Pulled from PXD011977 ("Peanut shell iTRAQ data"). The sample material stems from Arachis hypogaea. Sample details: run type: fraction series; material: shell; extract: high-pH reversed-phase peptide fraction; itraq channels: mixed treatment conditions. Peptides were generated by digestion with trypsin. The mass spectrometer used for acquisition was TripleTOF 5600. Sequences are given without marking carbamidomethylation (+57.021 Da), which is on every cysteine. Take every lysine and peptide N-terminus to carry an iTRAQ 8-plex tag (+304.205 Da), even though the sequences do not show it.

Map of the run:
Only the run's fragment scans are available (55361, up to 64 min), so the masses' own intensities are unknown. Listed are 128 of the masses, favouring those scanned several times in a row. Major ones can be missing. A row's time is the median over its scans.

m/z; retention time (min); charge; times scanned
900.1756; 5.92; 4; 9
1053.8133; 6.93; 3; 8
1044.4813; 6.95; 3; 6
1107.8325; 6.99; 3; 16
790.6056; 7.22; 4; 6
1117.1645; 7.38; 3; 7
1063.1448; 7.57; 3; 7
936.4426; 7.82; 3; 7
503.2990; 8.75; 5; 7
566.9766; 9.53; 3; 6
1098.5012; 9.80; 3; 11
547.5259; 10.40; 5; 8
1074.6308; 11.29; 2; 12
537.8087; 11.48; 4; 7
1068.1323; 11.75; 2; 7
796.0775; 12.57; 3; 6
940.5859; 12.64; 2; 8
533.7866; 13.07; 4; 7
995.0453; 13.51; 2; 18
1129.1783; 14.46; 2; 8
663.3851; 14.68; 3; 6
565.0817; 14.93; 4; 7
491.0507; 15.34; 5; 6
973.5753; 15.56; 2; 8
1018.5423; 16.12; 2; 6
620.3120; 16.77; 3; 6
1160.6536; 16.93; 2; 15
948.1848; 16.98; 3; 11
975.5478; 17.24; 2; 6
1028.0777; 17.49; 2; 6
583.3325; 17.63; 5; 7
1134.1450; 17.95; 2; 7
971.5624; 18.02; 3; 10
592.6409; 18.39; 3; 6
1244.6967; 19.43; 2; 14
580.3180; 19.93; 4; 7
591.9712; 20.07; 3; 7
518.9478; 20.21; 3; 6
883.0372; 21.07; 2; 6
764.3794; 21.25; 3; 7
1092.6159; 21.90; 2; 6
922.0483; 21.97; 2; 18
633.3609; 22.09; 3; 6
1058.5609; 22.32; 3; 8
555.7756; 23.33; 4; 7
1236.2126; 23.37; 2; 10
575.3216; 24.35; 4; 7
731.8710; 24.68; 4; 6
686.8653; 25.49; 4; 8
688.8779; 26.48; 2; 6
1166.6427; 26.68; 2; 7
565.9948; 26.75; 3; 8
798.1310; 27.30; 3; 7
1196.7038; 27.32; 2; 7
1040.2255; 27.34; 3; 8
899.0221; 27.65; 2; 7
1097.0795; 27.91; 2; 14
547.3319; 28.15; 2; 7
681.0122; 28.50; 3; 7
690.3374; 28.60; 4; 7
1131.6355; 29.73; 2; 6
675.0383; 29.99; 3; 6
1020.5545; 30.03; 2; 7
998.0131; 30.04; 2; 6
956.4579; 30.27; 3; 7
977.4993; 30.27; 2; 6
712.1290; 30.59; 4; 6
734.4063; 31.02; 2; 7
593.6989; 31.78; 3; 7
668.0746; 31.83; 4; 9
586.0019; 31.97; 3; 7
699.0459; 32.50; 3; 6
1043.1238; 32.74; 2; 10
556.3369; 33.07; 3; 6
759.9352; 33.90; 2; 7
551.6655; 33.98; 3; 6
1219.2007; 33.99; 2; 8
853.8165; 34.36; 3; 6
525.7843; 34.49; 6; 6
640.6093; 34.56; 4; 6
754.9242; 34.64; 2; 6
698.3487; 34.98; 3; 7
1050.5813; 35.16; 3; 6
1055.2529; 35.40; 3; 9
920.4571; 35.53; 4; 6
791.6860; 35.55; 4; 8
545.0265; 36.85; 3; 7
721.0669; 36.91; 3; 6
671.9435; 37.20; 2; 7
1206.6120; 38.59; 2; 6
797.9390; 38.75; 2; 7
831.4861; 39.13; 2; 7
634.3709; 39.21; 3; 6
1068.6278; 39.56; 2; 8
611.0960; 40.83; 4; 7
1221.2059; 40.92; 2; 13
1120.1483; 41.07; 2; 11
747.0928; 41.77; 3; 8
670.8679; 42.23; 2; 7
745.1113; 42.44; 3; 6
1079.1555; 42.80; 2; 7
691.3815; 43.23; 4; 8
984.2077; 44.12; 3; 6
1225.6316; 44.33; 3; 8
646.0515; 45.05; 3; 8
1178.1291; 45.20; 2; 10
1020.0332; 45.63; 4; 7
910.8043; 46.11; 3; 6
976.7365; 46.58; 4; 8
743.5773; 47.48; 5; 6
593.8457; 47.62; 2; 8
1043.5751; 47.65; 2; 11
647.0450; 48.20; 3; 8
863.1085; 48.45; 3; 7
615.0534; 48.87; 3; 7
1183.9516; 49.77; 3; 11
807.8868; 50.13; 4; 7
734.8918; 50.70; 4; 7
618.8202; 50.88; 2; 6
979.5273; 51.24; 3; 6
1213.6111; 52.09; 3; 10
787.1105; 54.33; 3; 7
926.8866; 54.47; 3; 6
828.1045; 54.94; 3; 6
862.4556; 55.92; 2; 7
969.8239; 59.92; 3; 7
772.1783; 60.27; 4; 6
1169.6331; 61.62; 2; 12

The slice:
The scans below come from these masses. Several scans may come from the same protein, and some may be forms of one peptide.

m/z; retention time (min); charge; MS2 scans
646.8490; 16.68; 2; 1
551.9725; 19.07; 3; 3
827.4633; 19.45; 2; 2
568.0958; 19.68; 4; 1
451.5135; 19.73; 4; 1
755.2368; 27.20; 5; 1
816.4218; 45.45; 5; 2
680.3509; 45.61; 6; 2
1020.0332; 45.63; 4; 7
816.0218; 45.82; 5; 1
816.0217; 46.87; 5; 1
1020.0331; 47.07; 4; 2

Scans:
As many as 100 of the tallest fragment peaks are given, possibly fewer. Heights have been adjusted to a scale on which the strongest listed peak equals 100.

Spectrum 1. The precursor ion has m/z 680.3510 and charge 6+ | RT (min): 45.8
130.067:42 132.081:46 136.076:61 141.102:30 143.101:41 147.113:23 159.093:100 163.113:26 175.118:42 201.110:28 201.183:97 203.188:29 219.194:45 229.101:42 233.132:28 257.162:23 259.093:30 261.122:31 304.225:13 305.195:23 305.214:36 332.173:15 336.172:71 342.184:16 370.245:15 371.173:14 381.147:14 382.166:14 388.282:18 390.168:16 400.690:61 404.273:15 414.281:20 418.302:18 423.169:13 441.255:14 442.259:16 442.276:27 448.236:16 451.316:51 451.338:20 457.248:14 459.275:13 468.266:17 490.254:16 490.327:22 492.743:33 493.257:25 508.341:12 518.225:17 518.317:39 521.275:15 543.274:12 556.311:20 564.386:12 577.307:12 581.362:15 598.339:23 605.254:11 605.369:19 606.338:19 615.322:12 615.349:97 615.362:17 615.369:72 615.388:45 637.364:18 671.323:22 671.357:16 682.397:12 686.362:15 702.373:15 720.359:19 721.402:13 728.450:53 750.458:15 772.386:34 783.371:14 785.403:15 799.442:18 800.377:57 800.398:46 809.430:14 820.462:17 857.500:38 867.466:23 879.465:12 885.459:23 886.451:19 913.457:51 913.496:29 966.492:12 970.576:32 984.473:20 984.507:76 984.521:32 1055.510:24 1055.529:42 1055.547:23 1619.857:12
Assignments: 175.118 -> y_1 +R | 518.317 -> y_4 +MLV | 615.362 -> y_5 +P | 728.450 -> y_6 +I | 857.500 -> y_7 +E | 970.576 -> y_8 +I | 442.276 -> b_1 +H | 556.311 -> b_2 +N | 336.172 -> b_3^2 +D | 800.377 -> b_4 +E | 400.690 -> b_4^2 | 913.457 -> b_5 +L | 984.507 -> b_6 +A | 1055.547 -> b_7 +A | 257.162 -> y_2-NH3 | 370.245 -> y_3-NH3 | 598.339 -> y_5-NH3 | 783.371 -> b_4-NH3 | 448.236 -> b_5-H2O^2 | 966.492 -> b_6-H2O | 414.281 -> a_1 | 772.386 -> a_4 | 342.184 -> int IPM | 390.168 -> int PYE | 441.255 -> int PMLV | 518.225 -> int PYEQ | 605.254 -> int PYEQS | 136.076 -> Y immonium | 159.093 -> W immonium | 305.214 -> whole tag
Plausible peptides:
1. HNDELAALETWDN[Deamidated]GKPYEQSAQIEIPMLVR | 60%
2. HNDELAALETWDNGKPYEQSAQIEIPMLVR isolated at M+1 | 20%
The extra dalton could be deamidation or an isotope peak.

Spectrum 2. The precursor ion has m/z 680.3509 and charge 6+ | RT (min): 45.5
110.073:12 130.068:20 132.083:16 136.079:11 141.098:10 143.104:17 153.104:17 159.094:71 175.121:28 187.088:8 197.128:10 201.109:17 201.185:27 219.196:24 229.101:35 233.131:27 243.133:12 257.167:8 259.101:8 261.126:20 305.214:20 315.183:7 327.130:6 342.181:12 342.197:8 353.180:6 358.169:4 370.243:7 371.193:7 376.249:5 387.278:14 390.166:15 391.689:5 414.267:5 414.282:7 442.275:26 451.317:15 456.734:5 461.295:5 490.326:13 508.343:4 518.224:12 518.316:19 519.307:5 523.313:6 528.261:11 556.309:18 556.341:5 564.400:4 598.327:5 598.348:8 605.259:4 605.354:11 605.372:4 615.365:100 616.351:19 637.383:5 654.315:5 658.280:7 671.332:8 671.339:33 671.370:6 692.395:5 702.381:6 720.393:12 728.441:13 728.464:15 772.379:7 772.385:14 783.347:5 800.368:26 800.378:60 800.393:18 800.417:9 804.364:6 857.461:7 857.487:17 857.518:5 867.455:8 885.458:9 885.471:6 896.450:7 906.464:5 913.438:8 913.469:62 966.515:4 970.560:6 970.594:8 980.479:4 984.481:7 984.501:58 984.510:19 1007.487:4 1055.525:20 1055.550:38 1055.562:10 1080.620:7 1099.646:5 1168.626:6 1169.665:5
Assignments: 175.121 -> y_1 +R | 387.278 -> y_3 +LV | 518.316 -> y_4 +M | 615.365 -> y_5 +P | 728.441 -> y_6 +I | 857.487 -> y_7 +E | 970.560 -> y_8 +I | 1169.665 -> y_10 +AQ | 442.275 -> b_1 +H | 556.309 -> b_2 +N | 671.339 -> b_3 +D | 800.378 -> b_4 +E | 913.469 -> b_5 +L | 984.501 -> b_6 +A | 1055.550 -> b_7 +A | 1168.626 -> b_8 +L | 370.243 -> y_3-NH3 | 598.348 -> y_5-NH3 | 1080.620 -> y_9-H2O | 654.315 -> b_3-NH3 | 783.347 -> b_4-NH3 | 391.689 -> b_4-H2O^2 | 896.450 -> b_5-NH3 | 414.282 -> a_1 | 772.385 -> a_4 | 885.471 -> a_5 | 229.101 -> int PM | 243.133 -> int EL | 353.180 -> int QIE-H2O | 371.193 -> int QIE | 390.166 -> int PYE | 490.326 -> int GK | 518.224 -> int PYEQ | 605.259 -> int PYEQS | 605.354 -> int N[Deamidated]GK | 110.073 -> H immonium | 159.094 -> W immonium | 305.214 -> whole tag
Plausible peptides:
1. HNDELAALETWDN[Deamidated]GKPYEQSAQIEIPMLVR | 65%
2. HNDELAALETWDNGKPYEQSAQIEIPMLVR isolated at M+1 | 20%
The extra dalton could be deamidation or an isotope peak.

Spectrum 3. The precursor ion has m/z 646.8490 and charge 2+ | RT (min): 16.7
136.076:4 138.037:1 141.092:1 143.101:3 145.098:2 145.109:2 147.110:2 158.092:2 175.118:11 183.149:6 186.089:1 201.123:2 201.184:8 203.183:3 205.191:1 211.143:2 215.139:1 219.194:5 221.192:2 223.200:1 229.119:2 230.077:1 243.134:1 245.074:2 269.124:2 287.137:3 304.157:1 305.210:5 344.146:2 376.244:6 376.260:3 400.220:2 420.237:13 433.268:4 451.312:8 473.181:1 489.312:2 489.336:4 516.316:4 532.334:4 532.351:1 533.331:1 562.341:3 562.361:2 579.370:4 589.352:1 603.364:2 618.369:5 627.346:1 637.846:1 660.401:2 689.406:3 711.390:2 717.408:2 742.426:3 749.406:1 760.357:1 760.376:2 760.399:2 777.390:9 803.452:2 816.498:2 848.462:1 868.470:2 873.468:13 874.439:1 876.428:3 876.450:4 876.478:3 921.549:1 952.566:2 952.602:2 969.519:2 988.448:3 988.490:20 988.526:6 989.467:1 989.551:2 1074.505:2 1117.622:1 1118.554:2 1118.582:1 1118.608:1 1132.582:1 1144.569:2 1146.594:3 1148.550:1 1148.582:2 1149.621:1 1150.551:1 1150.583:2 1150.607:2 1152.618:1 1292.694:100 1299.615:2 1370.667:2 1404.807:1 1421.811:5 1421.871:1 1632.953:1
Assignments: 175.118 -> y_1 +R | 304.157 -> y_2 +E | 516.316 -> y_4 +VI | 760.376 -> y_6 +DE | 873.468 -> y_7 +L | 420.237 -> b_1 +D | 533.331 -> b_2 +L | 777.390 -> b_4 +DE | 876.450 -> b_5 +V | 989.551 -> b_6 +I | 1118.582 -> b_7 +E | 158.092 -> y_1-NH3 | 287.137 -> y_2-NH3 | 400.220 -> y_3-NH3 | 627.346 -> y_5-H2O | 848.462 -> a_5 | 637.846 -> p-H2O^2 | 1292.694 -> p | 305.210 -> whole tag
Plausible peptides:
1. DLDEVIER | 65%

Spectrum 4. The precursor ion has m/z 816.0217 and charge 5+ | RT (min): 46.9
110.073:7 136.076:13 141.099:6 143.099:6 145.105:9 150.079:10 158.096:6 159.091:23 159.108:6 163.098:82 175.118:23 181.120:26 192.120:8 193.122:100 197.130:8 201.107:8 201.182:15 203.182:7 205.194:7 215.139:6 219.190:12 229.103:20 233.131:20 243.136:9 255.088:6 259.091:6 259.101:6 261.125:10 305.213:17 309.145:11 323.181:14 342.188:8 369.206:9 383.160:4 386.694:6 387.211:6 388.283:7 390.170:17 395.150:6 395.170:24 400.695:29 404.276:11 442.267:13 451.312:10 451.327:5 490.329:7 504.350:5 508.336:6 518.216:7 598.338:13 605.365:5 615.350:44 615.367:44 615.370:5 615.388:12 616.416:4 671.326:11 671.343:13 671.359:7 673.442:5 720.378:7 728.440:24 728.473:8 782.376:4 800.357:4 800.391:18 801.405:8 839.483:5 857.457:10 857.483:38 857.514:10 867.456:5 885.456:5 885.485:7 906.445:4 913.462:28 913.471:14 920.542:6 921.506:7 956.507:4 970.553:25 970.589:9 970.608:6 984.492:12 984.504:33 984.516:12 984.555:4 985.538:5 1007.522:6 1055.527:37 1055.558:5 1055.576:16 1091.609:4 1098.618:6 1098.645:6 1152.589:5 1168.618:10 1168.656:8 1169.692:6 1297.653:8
Assignments: 175.118 -> y_1 +R | 615.367 -> y_5 | 728.440 -> y_6 +I | 857.483 -> y_7 +E | 970.589 -> y_8 +I | 1098.645 -> y_9 +Q | 1169.692 -> y_10 +A | 442.267 -> b_1 +H | 671.343 -> b_3 +ND | 800.391 -> b_4 +E | 400.695 -> b_4^2 | 913.471 -> b_5 +L | 984.504 -> b_6 +A | 1055.558 -> b_7 +A | 1168.618 -> b_8 +L | 1297.653 -> b_9 +E | 598.338 -> y_5-NH3 | 839.483 -> y_7-H2O | 782.376 -> b_4-H2O | 956.507 -> a_6 | 342.188 -> int IPM | 110.073 -> H immonium | 136.076 -> Y immonium | 159.091 -> W immonium | 305.213 -> whole tag
Plausible peptides:
1. HNDELAALETWDNGKPYEQSAQIEIPMLVR | 99%

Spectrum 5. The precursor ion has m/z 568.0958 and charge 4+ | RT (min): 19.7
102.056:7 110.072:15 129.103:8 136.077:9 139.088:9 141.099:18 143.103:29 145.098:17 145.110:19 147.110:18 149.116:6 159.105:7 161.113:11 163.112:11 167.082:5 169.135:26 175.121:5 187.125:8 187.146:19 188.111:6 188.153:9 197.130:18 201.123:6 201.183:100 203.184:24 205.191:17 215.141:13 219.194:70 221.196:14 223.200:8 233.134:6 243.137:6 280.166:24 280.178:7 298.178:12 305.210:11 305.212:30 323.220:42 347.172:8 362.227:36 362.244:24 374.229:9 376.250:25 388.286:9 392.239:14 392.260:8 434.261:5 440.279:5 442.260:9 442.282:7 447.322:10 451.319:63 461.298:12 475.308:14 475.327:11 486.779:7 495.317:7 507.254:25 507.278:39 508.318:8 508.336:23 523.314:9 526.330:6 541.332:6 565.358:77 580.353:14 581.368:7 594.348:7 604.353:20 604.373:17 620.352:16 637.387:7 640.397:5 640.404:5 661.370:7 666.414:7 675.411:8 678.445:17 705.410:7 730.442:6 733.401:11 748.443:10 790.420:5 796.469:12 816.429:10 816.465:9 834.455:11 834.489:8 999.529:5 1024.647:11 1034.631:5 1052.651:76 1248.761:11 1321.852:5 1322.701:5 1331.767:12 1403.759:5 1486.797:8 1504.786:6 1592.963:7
Assignments: 451.319 -> y_1 +K | 508.336 -> y_2 +G | 565.358 -> y_3 +G | 678.445 -> y_4 +L | 392.239 -> b_1 +S | 507.278 -> b_2 +N[Deamidated] | 620.352 -> b_3 +L | 1052.651 -> b_4 +K | 1248.761 -> b_6 +PV | 675.411 -> b_7^2 +T | 796.469 -> b_9^2 +LE | 1034.631 -> b_4-H2O | 666.414 -> b_7-H2O^2 | 102.056 -> E immonium | 305.212 -> whole tag
Plausible peptides:
1. SN[Deamidated]LKPVTLELGGK | 99%

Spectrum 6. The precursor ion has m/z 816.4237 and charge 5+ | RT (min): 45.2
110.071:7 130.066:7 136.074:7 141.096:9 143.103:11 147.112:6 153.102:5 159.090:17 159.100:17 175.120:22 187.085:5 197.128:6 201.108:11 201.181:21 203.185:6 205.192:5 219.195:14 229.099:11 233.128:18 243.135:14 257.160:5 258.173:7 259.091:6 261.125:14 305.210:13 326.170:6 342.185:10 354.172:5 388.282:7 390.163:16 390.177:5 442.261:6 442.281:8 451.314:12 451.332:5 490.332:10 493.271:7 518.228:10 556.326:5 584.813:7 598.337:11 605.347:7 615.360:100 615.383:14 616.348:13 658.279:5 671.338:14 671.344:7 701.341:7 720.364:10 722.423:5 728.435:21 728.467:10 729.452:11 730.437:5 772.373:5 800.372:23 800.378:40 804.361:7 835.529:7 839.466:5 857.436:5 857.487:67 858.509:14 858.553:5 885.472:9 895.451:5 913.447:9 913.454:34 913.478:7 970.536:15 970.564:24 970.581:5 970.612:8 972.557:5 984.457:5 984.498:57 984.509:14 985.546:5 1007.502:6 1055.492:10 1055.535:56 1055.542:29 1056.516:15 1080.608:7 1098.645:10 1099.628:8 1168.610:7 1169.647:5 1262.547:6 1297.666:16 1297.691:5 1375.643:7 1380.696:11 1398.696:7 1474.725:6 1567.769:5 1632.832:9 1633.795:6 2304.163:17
Assignments: 175.120 -> y_1 +R | 615.360 -> y_5 | 728.435 -> y_6 +I | 857.487 -> y_7 +E | 970.581 -> y_8 +I | 1098.645 -> y_9 +Q | 671.344 -> b_3 +HND | 800.378 -> b_4 +E | 913.478 -> b_5 +L | 984.509 -> b_6 +A | 1055.542 -> b_7 +A | 1168.610 -> b_8 +L | 584.813 -> b_8^2 | 1297.666 -> b_9 +E | 1398.696 -> b_10 +T | 2304.163 -> b_15 | 257.160 -> y_2-NH3 | 598.337 -> y_5-NH3 | 839.466 -> y_7-H2O | 1080.608 -> y_9-H2O | 895.451 -> b_5-H2O | 1380.696 -> b_10-H2O | 1567.769 -> b_11-NH3 | 885.472 -> a_5 | 342.185 -> int IPM | 390.163 -> int PYE | 110.071 -> H immonium | 136.074 -> Y immonium | 159.090 -> W immonium | 305.210 -> whole tag
Plausible peptides:
1. HNDELAALETWDN[Deamidated]GKPYEQSAQIEIPMLVR isolated at M+1 | 80%

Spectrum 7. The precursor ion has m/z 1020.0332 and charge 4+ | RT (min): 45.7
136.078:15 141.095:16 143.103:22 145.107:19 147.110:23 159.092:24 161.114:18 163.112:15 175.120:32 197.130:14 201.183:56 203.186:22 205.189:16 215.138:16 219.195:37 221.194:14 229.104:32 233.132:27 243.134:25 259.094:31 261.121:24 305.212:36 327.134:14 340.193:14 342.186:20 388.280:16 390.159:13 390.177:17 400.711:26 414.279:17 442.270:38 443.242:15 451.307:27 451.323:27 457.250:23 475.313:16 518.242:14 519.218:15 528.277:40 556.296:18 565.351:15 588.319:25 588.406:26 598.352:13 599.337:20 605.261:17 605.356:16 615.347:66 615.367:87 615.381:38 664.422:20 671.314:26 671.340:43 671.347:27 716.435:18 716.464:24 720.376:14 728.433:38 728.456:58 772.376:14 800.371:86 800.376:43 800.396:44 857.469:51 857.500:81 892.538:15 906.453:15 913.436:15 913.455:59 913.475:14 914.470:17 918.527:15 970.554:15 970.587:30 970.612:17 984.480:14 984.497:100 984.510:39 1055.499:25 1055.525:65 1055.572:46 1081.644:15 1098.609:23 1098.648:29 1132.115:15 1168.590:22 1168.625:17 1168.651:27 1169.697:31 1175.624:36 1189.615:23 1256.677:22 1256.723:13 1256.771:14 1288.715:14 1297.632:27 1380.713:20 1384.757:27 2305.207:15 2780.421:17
Relative to scan 4, the neutral mass is about 1.03 Da heavier. The peaks in common include scan 4's b_6, b_8, y_1, y_5, y_6, y_7, y_8 and y_9.
Assignments: 175.120 -> y_1 +R | 615.367 -> y_5 | 728.456 -> y_6 +I | 857.500 -> y_7 +E | 970.587 -> y_8 +I | 1098.648 -> y_9 +Q | 1256.723 -> y_11 +SA | 1384.757 -> y_12 +Q | 1132.115 -> y_17^2 | 1189.615 -> y_18^2 +N[Deamidated] | 2780.421 -> y_21 +TWD | 442.270 -> b_1 +H | 671.340 -> b_3 +ND | 800.376 -> b_4 +E | 913.475 -> b_5 +L | 984.510 -> b_6 +A | 1055.525 -> b_7 +A | 528.277 -> b_7^2 | 1168.625 -> b_8 +L | 1380.713 -> b_10-H2O | 414.279 -> a_1 | 342.186 -> int IPM | 605.261 -> int PYEQS | 605.356 -> int N[Deamidated]GK | 136.078 -> Y immonium | 159.092 -> W immonium | 305.212 -> whole tag
Plausible peptides:
1. HNDELAALETWDN[Deamidated]GKPYEQSAQIEIPMLVR | 55%
2. HNDELAALETWDNGKPYEQSAQIEIPMLVR isolated at M+1 | 30%
The extra dalton could be deamidation or an isotope peak.

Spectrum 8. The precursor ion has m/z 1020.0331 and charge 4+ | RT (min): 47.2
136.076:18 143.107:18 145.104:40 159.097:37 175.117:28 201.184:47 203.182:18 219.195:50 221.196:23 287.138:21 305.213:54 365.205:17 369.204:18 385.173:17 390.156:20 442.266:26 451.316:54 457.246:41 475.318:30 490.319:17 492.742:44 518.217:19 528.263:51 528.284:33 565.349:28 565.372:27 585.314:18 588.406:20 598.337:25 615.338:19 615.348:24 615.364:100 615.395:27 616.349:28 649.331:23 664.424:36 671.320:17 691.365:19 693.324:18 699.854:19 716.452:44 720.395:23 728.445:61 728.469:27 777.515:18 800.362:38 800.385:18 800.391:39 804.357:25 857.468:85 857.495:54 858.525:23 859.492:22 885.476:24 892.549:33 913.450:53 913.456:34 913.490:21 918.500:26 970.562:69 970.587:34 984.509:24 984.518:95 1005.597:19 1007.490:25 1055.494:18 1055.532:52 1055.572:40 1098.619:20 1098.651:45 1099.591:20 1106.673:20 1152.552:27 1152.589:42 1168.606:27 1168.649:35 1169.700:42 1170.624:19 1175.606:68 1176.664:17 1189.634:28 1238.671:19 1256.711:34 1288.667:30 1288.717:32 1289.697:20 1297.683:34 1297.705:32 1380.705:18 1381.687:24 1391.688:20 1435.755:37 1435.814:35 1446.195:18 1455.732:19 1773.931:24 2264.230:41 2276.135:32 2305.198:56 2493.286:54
Relative to scan 4, this peptide measures about 1.03 Da heavier. Shared peaks include that scan's b_5, b_6, b_8, y_1, y_5, y_6, y_7 and y_8.
Assignments: 175.117 -> y_1 +R | 615.364 -> y_5 | 728.445 -> y_6 +I | 857.495 -> y_7 +E | 970.587 -> y_8 +I | 1098.619 -> y_9 +Q | 1256.711 -> y_11 +SA | 1773.931 -> y_15 | 1189.634 -> y_18^2 +N[Deamidated]GK | 2493.286 -> y_19 +D | 442.266 -> b_1 +H | 800.385 -> b_4 +NDE | 913.456 -> b_5 +L | 457.246 -> b_5^2 | 984.509 -> b_6 +A | 1055.532 -> b_7 +A | 528.284 -> b_7^2 | 1168.606 -> b_8 +L | 1297.683 -> b_9 +E | 649.331 -> b_9^2 | 699.854 -> b_10^2 +T | 1152.589 -> b_15^2 | 598.337 -> y_5-NH3 | 1238.671 -> y_11-H2O | 1380.705 -> b_10-H2O | 1381.687 -> b_10-NH3 | 1446.195 -> b_20-NH3^2 | 885.476 -> a_5 | 136.076 -> Y immonium | 305.213 -> whole tag
Plausible peptides:
1. HNDELAALETWDN[Deamidated]GKPYEQSAQIEIPMLVR | 95%

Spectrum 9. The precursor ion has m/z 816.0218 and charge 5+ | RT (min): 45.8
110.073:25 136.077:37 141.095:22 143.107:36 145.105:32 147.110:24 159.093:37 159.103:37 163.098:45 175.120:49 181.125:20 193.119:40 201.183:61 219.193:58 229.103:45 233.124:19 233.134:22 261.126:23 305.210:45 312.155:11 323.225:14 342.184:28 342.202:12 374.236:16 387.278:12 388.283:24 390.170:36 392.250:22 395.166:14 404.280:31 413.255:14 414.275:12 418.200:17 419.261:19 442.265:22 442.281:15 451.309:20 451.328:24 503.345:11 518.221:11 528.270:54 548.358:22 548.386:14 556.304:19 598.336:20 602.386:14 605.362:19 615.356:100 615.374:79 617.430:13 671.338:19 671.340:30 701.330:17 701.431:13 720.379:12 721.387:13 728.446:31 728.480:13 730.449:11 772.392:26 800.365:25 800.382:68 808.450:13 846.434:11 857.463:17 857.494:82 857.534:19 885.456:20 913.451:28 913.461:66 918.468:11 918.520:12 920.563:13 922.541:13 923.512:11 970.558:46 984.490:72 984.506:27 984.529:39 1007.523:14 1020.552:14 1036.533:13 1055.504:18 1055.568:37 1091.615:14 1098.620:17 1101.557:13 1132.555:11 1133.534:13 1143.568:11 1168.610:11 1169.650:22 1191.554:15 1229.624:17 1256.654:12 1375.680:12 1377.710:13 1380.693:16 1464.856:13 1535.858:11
The same precursor as scan 4. Shared peaks include that scan's b_4, b_5, b_6, b_8, y_1, y_5, y_6 and y_7.
Assignments: 175.120 -> y_1 +R | 387.278 -> y_3 +LV | 615.356 -> y_5 +PM | 728.446 -> y_6 +I | 857.494 -> y_7 +E | 970.558 -> y_8 +I | 1098.620 -> y_9 +Q | 1169.650 -> y_10 +A | 442.265 -> b_1 +H | 556.304 -> b_2 +N | 671.340 -> b_3 +D | 800.382 -> b_4 +E | 913.461 -> b_5 +L | 984.506 -> b_6 +A | 528.270 -> b_7^2 +A | 1168.610 -> b_8 +L | 598.336 -> y_5-NH3 | 1380.693 -> b_10-H2O | 1143.568 -> b_15-NH3^2 | 414.275 -> a_1 | 342.184 -> int IPM | 518.221 -> int PYEQ | 110.073 -> H immonium | 136.077 -> Y immonium | 159.093 -> W immonium | 305.210 -> whole tag
Plausible peptides:
1. HNDELAALETWDNGKPYEQSAQIEIPMLVR | 99%

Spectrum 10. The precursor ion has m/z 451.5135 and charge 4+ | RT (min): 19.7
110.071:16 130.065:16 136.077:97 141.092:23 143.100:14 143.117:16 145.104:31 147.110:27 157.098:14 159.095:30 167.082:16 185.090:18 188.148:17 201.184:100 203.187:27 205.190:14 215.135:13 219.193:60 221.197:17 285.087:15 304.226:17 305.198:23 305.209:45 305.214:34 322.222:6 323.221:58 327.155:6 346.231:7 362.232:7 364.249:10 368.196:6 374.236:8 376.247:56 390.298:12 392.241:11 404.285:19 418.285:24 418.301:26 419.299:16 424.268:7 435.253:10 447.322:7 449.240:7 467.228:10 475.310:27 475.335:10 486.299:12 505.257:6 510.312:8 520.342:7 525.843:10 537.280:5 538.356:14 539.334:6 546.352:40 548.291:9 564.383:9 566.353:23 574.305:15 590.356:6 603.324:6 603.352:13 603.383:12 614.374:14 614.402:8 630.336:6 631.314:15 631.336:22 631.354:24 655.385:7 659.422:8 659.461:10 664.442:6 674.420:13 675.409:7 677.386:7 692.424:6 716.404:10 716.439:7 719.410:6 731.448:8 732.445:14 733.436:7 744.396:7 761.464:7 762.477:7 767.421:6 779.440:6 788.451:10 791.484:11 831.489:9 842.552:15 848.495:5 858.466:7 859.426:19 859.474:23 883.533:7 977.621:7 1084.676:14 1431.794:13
Assignments: none
Plausible peptides: no peptide assigned

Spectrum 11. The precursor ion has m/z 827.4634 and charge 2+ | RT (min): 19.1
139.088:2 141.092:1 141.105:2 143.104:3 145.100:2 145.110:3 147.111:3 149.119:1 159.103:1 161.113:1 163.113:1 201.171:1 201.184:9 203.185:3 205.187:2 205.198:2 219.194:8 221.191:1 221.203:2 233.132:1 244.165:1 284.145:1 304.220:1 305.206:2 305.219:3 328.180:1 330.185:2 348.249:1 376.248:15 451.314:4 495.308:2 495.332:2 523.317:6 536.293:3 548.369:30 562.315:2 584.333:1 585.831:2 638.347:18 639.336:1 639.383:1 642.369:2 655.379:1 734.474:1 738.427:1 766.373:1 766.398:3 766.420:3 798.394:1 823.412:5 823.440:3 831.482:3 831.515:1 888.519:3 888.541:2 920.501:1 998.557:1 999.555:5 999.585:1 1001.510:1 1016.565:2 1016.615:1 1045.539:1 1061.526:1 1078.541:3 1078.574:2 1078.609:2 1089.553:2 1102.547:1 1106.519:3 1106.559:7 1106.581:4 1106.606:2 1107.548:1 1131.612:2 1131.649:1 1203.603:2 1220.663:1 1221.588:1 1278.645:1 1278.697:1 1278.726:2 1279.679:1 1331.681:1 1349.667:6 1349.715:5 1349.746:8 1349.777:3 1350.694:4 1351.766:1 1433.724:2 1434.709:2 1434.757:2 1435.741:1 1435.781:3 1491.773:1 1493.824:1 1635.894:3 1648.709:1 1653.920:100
Assignments: 451.314 -> y_1 +K | 548.369 -> y_2 +P | 831.515 -> y_4 +PW | 888.519 -> y_5 +G | 1016.565 -> y_6 +Q | 1131.612 -> y_7 +D | 1278.697 -> y_8 +F | 376.248 -> b_1 +A | 523.317 -> b_2 +F | 638.347 -> b_3 +D | 766.398 -> b_4 +Q | 823.412 -> b_5 +G | 1106.559 -> b_7 +PW | 1203.603 -> b_8 +P | 999.555 -> y_6-NH3 | 348.249 -> a_1 | 495.332 -> a_2 | 1653.920 -> p
Plausible peptides:
1. AFDQGPWPK | 99%

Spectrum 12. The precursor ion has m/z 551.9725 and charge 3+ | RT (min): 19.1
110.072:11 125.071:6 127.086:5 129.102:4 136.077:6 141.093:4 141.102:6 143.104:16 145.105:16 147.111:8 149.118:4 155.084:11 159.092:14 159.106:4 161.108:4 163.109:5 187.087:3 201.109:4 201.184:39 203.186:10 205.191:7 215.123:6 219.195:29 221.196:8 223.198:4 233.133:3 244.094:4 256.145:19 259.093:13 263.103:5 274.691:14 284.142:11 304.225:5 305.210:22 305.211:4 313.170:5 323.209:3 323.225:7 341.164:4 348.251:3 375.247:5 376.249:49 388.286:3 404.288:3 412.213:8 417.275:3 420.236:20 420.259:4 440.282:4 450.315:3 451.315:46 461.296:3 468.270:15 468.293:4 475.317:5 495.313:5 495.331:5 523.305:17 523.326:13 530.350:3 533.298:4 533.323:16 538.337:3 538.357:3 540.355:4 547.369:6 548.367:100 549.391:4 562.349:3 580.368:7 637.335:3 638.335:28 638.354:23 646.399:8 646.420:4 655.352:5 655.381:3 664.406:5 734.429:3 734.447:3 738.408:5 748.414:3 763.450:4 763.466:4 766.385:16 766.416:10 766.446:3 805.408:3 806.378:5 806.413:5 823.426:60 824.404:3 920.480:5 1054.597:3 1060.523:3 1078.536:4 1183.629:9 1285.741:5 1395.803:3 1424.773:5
The same neutral mass as scan 11, at another charge and at about the same time. Shared peaks include scan 11's b_1, b_2, b_3, b_4, b_5, y_1 and y_2.
Assignments: 451.315 -> y_1 +K | 548.367 -> y_2 +P | 274.691 -> y_2^2 | 734.447 -> y_3 +W | 376.249 -> b_1 +A | 523.326 -> b_2 +F | 638.354 -> b_3 +D | 766.416 -> b_4 +Q | 823.426 -> b_5 +G | 920.480 -> b_6 +P | 805.408 -> b_5-H2O | 806.413 -> b_5-NH3 | 348.251 -> a_1 | 495.331 -> a_2 | 738.408 -> a_4 | 341.164 -> int GPW | 159.092 -> W immonium | 305.211 -> whole tag
Plausible peptides:
1. AFDQGPWPK | 99%

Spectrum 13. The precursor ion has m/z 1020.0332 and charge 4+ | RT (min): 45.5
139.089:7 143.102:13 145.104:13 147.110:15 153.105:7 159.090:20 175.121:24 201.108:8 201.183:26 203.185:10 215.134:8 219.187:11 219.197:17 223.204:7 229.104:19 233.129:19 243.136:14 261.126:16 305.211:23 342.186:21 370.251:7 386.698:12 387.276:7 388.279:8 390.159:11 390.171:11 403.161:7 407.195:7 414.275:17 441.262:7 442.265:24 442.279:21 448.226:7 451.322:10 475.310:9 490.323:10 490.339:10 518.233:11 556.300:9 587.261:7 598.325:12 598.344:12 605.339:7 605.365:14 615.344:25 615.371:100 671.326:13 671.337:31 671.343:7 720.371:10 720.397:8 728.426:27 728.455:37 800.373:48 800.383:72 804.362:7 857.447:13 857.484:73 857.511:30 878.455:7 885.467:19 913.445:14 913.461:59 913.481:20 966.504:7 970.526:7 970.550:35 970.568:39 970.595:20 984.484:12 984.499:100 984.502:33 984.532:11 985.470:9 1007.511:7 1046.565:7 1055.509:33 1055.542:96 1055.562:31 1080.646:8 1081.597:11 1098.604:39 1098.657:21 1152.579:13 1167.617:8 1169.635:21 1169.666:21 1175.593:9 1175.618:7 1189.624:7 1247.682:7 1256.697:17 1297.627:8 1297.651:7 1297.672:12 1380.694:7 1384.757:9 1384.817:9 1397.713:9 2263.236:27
The same precursor as scan 8, but 2 min earlier. Shared peaks include scan 8's b_15^2, y_1, y_5, y_6, y_7, y_8, y_11 and y_18^2.
Assignments: 175.121 -> y_1 +R | 387.276 -> y_3 +LV | 615.371 -> y_5 +PM | 728.455 -> y_6 +I | 857.484 -> y_7 +E | 970.568 -> y_8 +I | 1169.666 -> y_10 +AQ | 1256.697 -> y_11 +S | 1384.757 -> y_12 +Q | 2263.236 -> y_17 | 1189.624 -> y_18^2 +N[Deamidated] | 442.265 -> b_1 +H | 671.343 -> b_3 +ND | 800.383 -> b_4 +E | 913.461 -> b_5 +L | 984.502 -> b_6 +A | 1055.542 -> b_7 +A | 1297.672 -> b_9 +LE | 1152.579 -> b_15^2 | 370.251 -> y_3-NH3 | 598.344 -> y_5-NH3 | 1081.597 -> y_9-NH3 | 878.455 -> y_15-H2O^2 | 448.226 -> b_5-H2O^2 | 966.504 -> b_6-H2O | 1380.694 -> b_10-H2O | 414.275 -> a_1 | 885.467 -> a_5 | 342.186 -> int IPM | 403.161 -> int TWD | 159.090 -> W immonium | 305.211 -> whole tag
Plausible peptides:
1. HNDELAALETWDN[Deamidated]GKPYEQSAQIEIPMLVR | 85%

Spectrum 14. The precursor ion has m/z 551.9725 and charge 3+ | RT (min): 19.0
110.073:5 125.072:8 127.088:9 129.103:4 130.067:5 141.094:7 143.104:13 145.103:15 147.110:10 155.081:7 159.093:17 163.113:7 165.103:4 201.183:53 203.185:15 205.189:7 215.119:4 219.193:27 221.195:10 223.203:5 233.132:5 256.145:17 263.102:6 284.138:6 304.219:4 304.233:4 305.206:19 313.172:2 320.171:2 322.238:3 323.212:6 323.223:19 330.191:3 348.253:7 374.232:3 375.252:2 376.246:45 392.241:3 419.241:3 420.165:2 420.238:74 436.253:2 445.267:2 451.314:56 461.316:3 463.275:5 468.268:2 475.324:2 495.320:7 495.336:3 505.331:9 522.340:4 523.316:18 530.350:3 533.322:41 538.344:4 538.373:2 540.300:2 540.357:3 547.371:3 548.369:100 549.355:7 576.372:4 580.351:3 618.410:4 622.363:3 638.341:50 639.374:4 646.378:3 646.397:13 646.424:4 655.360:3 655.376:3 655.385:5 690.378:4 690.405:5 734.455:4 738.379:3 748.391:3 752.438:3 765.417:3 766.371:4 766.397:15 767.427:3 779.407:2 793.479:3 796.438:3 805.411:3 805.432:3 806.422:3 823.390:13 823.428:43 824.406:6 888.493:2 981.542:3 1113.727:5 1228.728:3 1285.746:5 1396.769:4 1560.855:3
The same precursor as scan 12 and at about the same time. The peaks in common include that scan's b_1, b_2, b_3, b_5, y_1, y_2 and y_3.
Assignments: 451.314 -> y_1 +K | 548.369 -> y_2 +P | 734.455 -> y_3 +W | 376.246 -> b_1 +A | 523.316 -> b_2 +F | 638.341 -> b_3 +D | 766.397 -> b_4 +Q | 823.428 -> b_5 +G | 436.253 -> y_5-NH3^2 | 748.391 -> b_4-H2O | 805.411 -> b_5-H2O | 348.253 -> a_1 | 495.320 -> a_2 | 159.093 -> W immonium
Plausible peptides:
1. AFDQGPWPK | 99%

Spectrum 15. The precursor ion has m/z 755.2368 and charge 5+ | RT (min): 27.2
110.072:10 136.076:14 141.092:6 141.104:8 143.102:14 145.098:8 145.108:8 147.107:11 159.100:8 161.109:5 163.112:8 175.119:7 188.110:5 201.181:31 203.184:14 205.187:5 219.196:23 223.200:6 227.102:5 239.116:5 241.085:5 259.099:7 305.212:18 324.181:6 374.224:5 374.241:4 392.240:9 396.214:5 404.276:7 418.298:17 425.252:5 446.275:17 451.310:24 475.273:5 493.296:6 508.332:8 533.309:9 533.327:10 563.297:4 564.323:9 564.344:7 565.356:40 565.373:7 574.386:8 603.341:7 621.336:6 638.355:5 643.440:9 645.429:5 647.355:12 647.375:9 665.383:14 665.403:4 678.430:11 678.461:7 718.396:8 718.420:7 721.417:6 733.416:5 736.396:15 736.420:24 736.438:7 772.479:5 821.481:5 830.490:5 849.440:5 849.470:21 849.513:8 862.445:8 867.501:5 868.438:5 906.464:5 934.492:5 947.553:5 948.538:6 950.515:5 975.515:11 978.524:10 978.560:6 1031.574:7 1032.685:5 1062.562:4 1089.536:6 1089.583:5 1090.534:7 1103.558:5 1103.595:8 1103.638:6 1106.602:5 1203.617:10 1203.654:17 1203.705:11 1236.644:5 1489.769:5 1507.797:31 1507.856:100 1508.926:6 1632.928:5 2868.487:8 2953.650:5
Assignments: 451.310 -> y_1 +K | 508.332 -> y_2 +G | 565.356 -> y_3 +G | 1032.685 -> y_7 | 947.553 -> y_15^2 | 392.240 -> b_1 +S | 493.296 -> b_2 +T | 564.323 -> b_3 +A | 665.383 -> b_4 +T | 736.420 -> b_5 +A | 849.513 -> b_6 +L | 978.524 -> b_7 +E | 1236.644 -> b_9 +EE | 1632.928 -> b_25^2 | 475.273 -> b_2-H2O | 647.375 -> b_4-H2O | 718.396 -> b_5-H2O | 1089.583 -> b_8-H2O | 110.072 -> H immonium | 305.212 -> whole tag
Plausible peptides:
1. STATALEEEPIKPAVQVEHTQLLIGGK | 99%

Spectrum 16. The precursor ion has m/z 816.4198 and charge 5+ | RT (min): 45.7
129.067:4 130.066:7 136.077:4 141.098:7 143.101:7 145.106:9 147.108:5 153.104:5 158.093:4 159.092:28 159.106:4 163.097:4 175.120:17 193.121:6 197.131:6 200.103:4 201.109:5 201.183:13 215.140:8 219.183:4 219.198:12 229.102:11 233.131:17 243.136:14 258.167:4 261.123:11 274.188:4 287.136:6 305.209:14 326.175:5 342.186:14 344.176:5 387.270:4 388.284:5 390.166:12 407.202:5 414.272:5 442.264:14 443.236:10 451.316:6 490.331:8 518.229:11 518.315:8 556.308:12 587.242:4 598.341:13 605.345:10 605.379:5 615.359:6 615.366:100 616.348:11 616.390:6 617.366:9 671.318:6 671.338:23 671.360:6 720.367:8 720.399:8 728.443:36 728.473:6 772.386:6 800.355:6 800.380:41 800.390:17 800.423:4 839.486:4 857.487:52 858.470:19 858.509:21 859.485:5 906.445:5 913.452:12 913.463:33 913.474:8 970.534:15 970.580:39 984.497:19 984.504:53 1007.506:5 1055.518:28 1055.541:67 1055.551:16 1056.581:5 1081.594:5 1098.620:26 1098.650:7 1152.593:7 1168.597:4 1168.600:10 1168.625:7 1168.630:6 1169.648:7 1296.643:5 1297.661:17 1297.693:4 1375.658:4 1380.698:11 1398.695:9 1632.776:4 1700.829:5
Assignments: 175.120 -> y_1 +R | 274.188 -> y_2 +V | 387.270 -> y_3 +L | 518.315 -> y_4 +M | 615.366 -> y_5 +P | 728.443 -> y_6 +I | 857.487 -> y_7 +E | 970.580 -> y_8 +I | 1098.620 -> y_9 +Q | 1169.648 -> y_10 +A | 1055.551 -> y_25^3 | 442.264 -> b_1 +H | 556.308 -> b_2 +N | 671.338 -> b_3 +D | 800.380 -> b_4 +E | 913.463 -> b_5 +L | 984.504 -> b_6 +A | 1055.541 -> b_7 +A | 1168.625 -> b_8 +L | 1297.661 -> b_9 +E | 1398.695 -> b_10 +T | 1152.593 -> b_15^2 | 158.093 -> y_1-NH3 | 598.341 -> y_5-NH3 | 839.486 -> y_7-H2O | 1081.594 -> y_9-NH3 | 1380.698 -> b_10-H2O | 414.272 -> a_1 | 772.386 -> a_4 | 200.103 -> int AQ | 229.102 -> int PM | 261.123 -> int PY | 287.136 -> int QSA | 390.166 -> int PYE | 136.077 -> Y immonium | 159.092 -> W immonium | 305.209 -> whole tag
Plausible peptides:
1. HNDELAALETWDN[Deamidated]GKPYEQSAQIEIPMLVR isolated at M+1 | 85%
2. HNDELAALETWDN[Deamidated]GKPYEQ[Deamidated]SAQIEIPMLVR | 5%
The extra dalton could be deamidation or an isotope peak.

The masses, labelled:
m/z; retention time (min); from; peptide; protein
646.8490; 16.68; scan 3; DLDEVIER (uncertain); aldehyde dehydrogenase (NAD(+)) (A0A444ZVP7), if the peptide is right
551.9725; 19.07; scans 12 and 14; AFDQGPWPK; aldehyde dehydrogenase (NAD(+)) (A0A444ZVP7)
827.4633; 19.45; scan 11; AFDQGPWPK; aldehyde dehydrogenase (NAD(+)) (A0A444ZVP7)
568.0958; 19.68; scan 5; SN[Deamidated]LKPVTLELGGK; aldehyde dehydrogenase (NAD(+)) (A0A444ZVP7)
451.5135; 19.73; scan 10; unassigned; -
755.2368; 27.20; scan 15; STATALEEEPIKPAVQVEHTQLLIGGK; aldehyde dehydrogenase (NAD(+)) (A0A444ZVP7)
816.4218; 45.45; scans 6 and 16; HNDELAALETWDN[Deamidated]GKPYEQSAQIEIPMLVR isolated at M+1; aldehyde dehydrogenase (NAD(+)) (A0A444ZVP7)
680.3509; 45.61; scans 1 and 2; HNDELAALETWDN[Deamidated]GKPYEQSAQIEIPMLVR (uncertain); aldehyde dehydrogenase (NAD(+)) (A0A444ZVP7)
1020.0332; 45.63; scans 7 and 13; HNDELAALETWDN[Deamidated]GKPYEQSAQIEIPMLVR; aldehyde dehydrogenase (NAD(+)) (A0A444ZVP7)
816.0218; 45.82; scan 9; HNDELAALETWDNGKPYEQSAQIEIPMLVR; aldehyde dehydrogenase (NAD(+)) (A0A444ZVP7)
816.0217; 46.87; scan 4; HNDELAALETWDNGKPYEQSAQIEIPMLVR; aldehyde dehydrogenase (NAD(+)) (A0A444ZVP7)
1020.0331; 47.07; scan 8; HNDELAALETWDN[Deamidated]GKPYEQSAQIEIPMLVR; aldehyde dehydrogenase (NAD(+)) (A0A444ZVP7)

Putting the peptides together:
- Scans 1, 2, 4, 5, 7, 8, 9, 11, 12, 13, 14, 15 and 16: 4 peptides of aldehyde dehydrogenase (NAD(+)) (Ahy_B03g062736, A0A444ZVP7). These scans cover residues 65-91, 133-141, 161-190 and 323-335 of its 564 residues. Scans 3 and 6 may belong here too.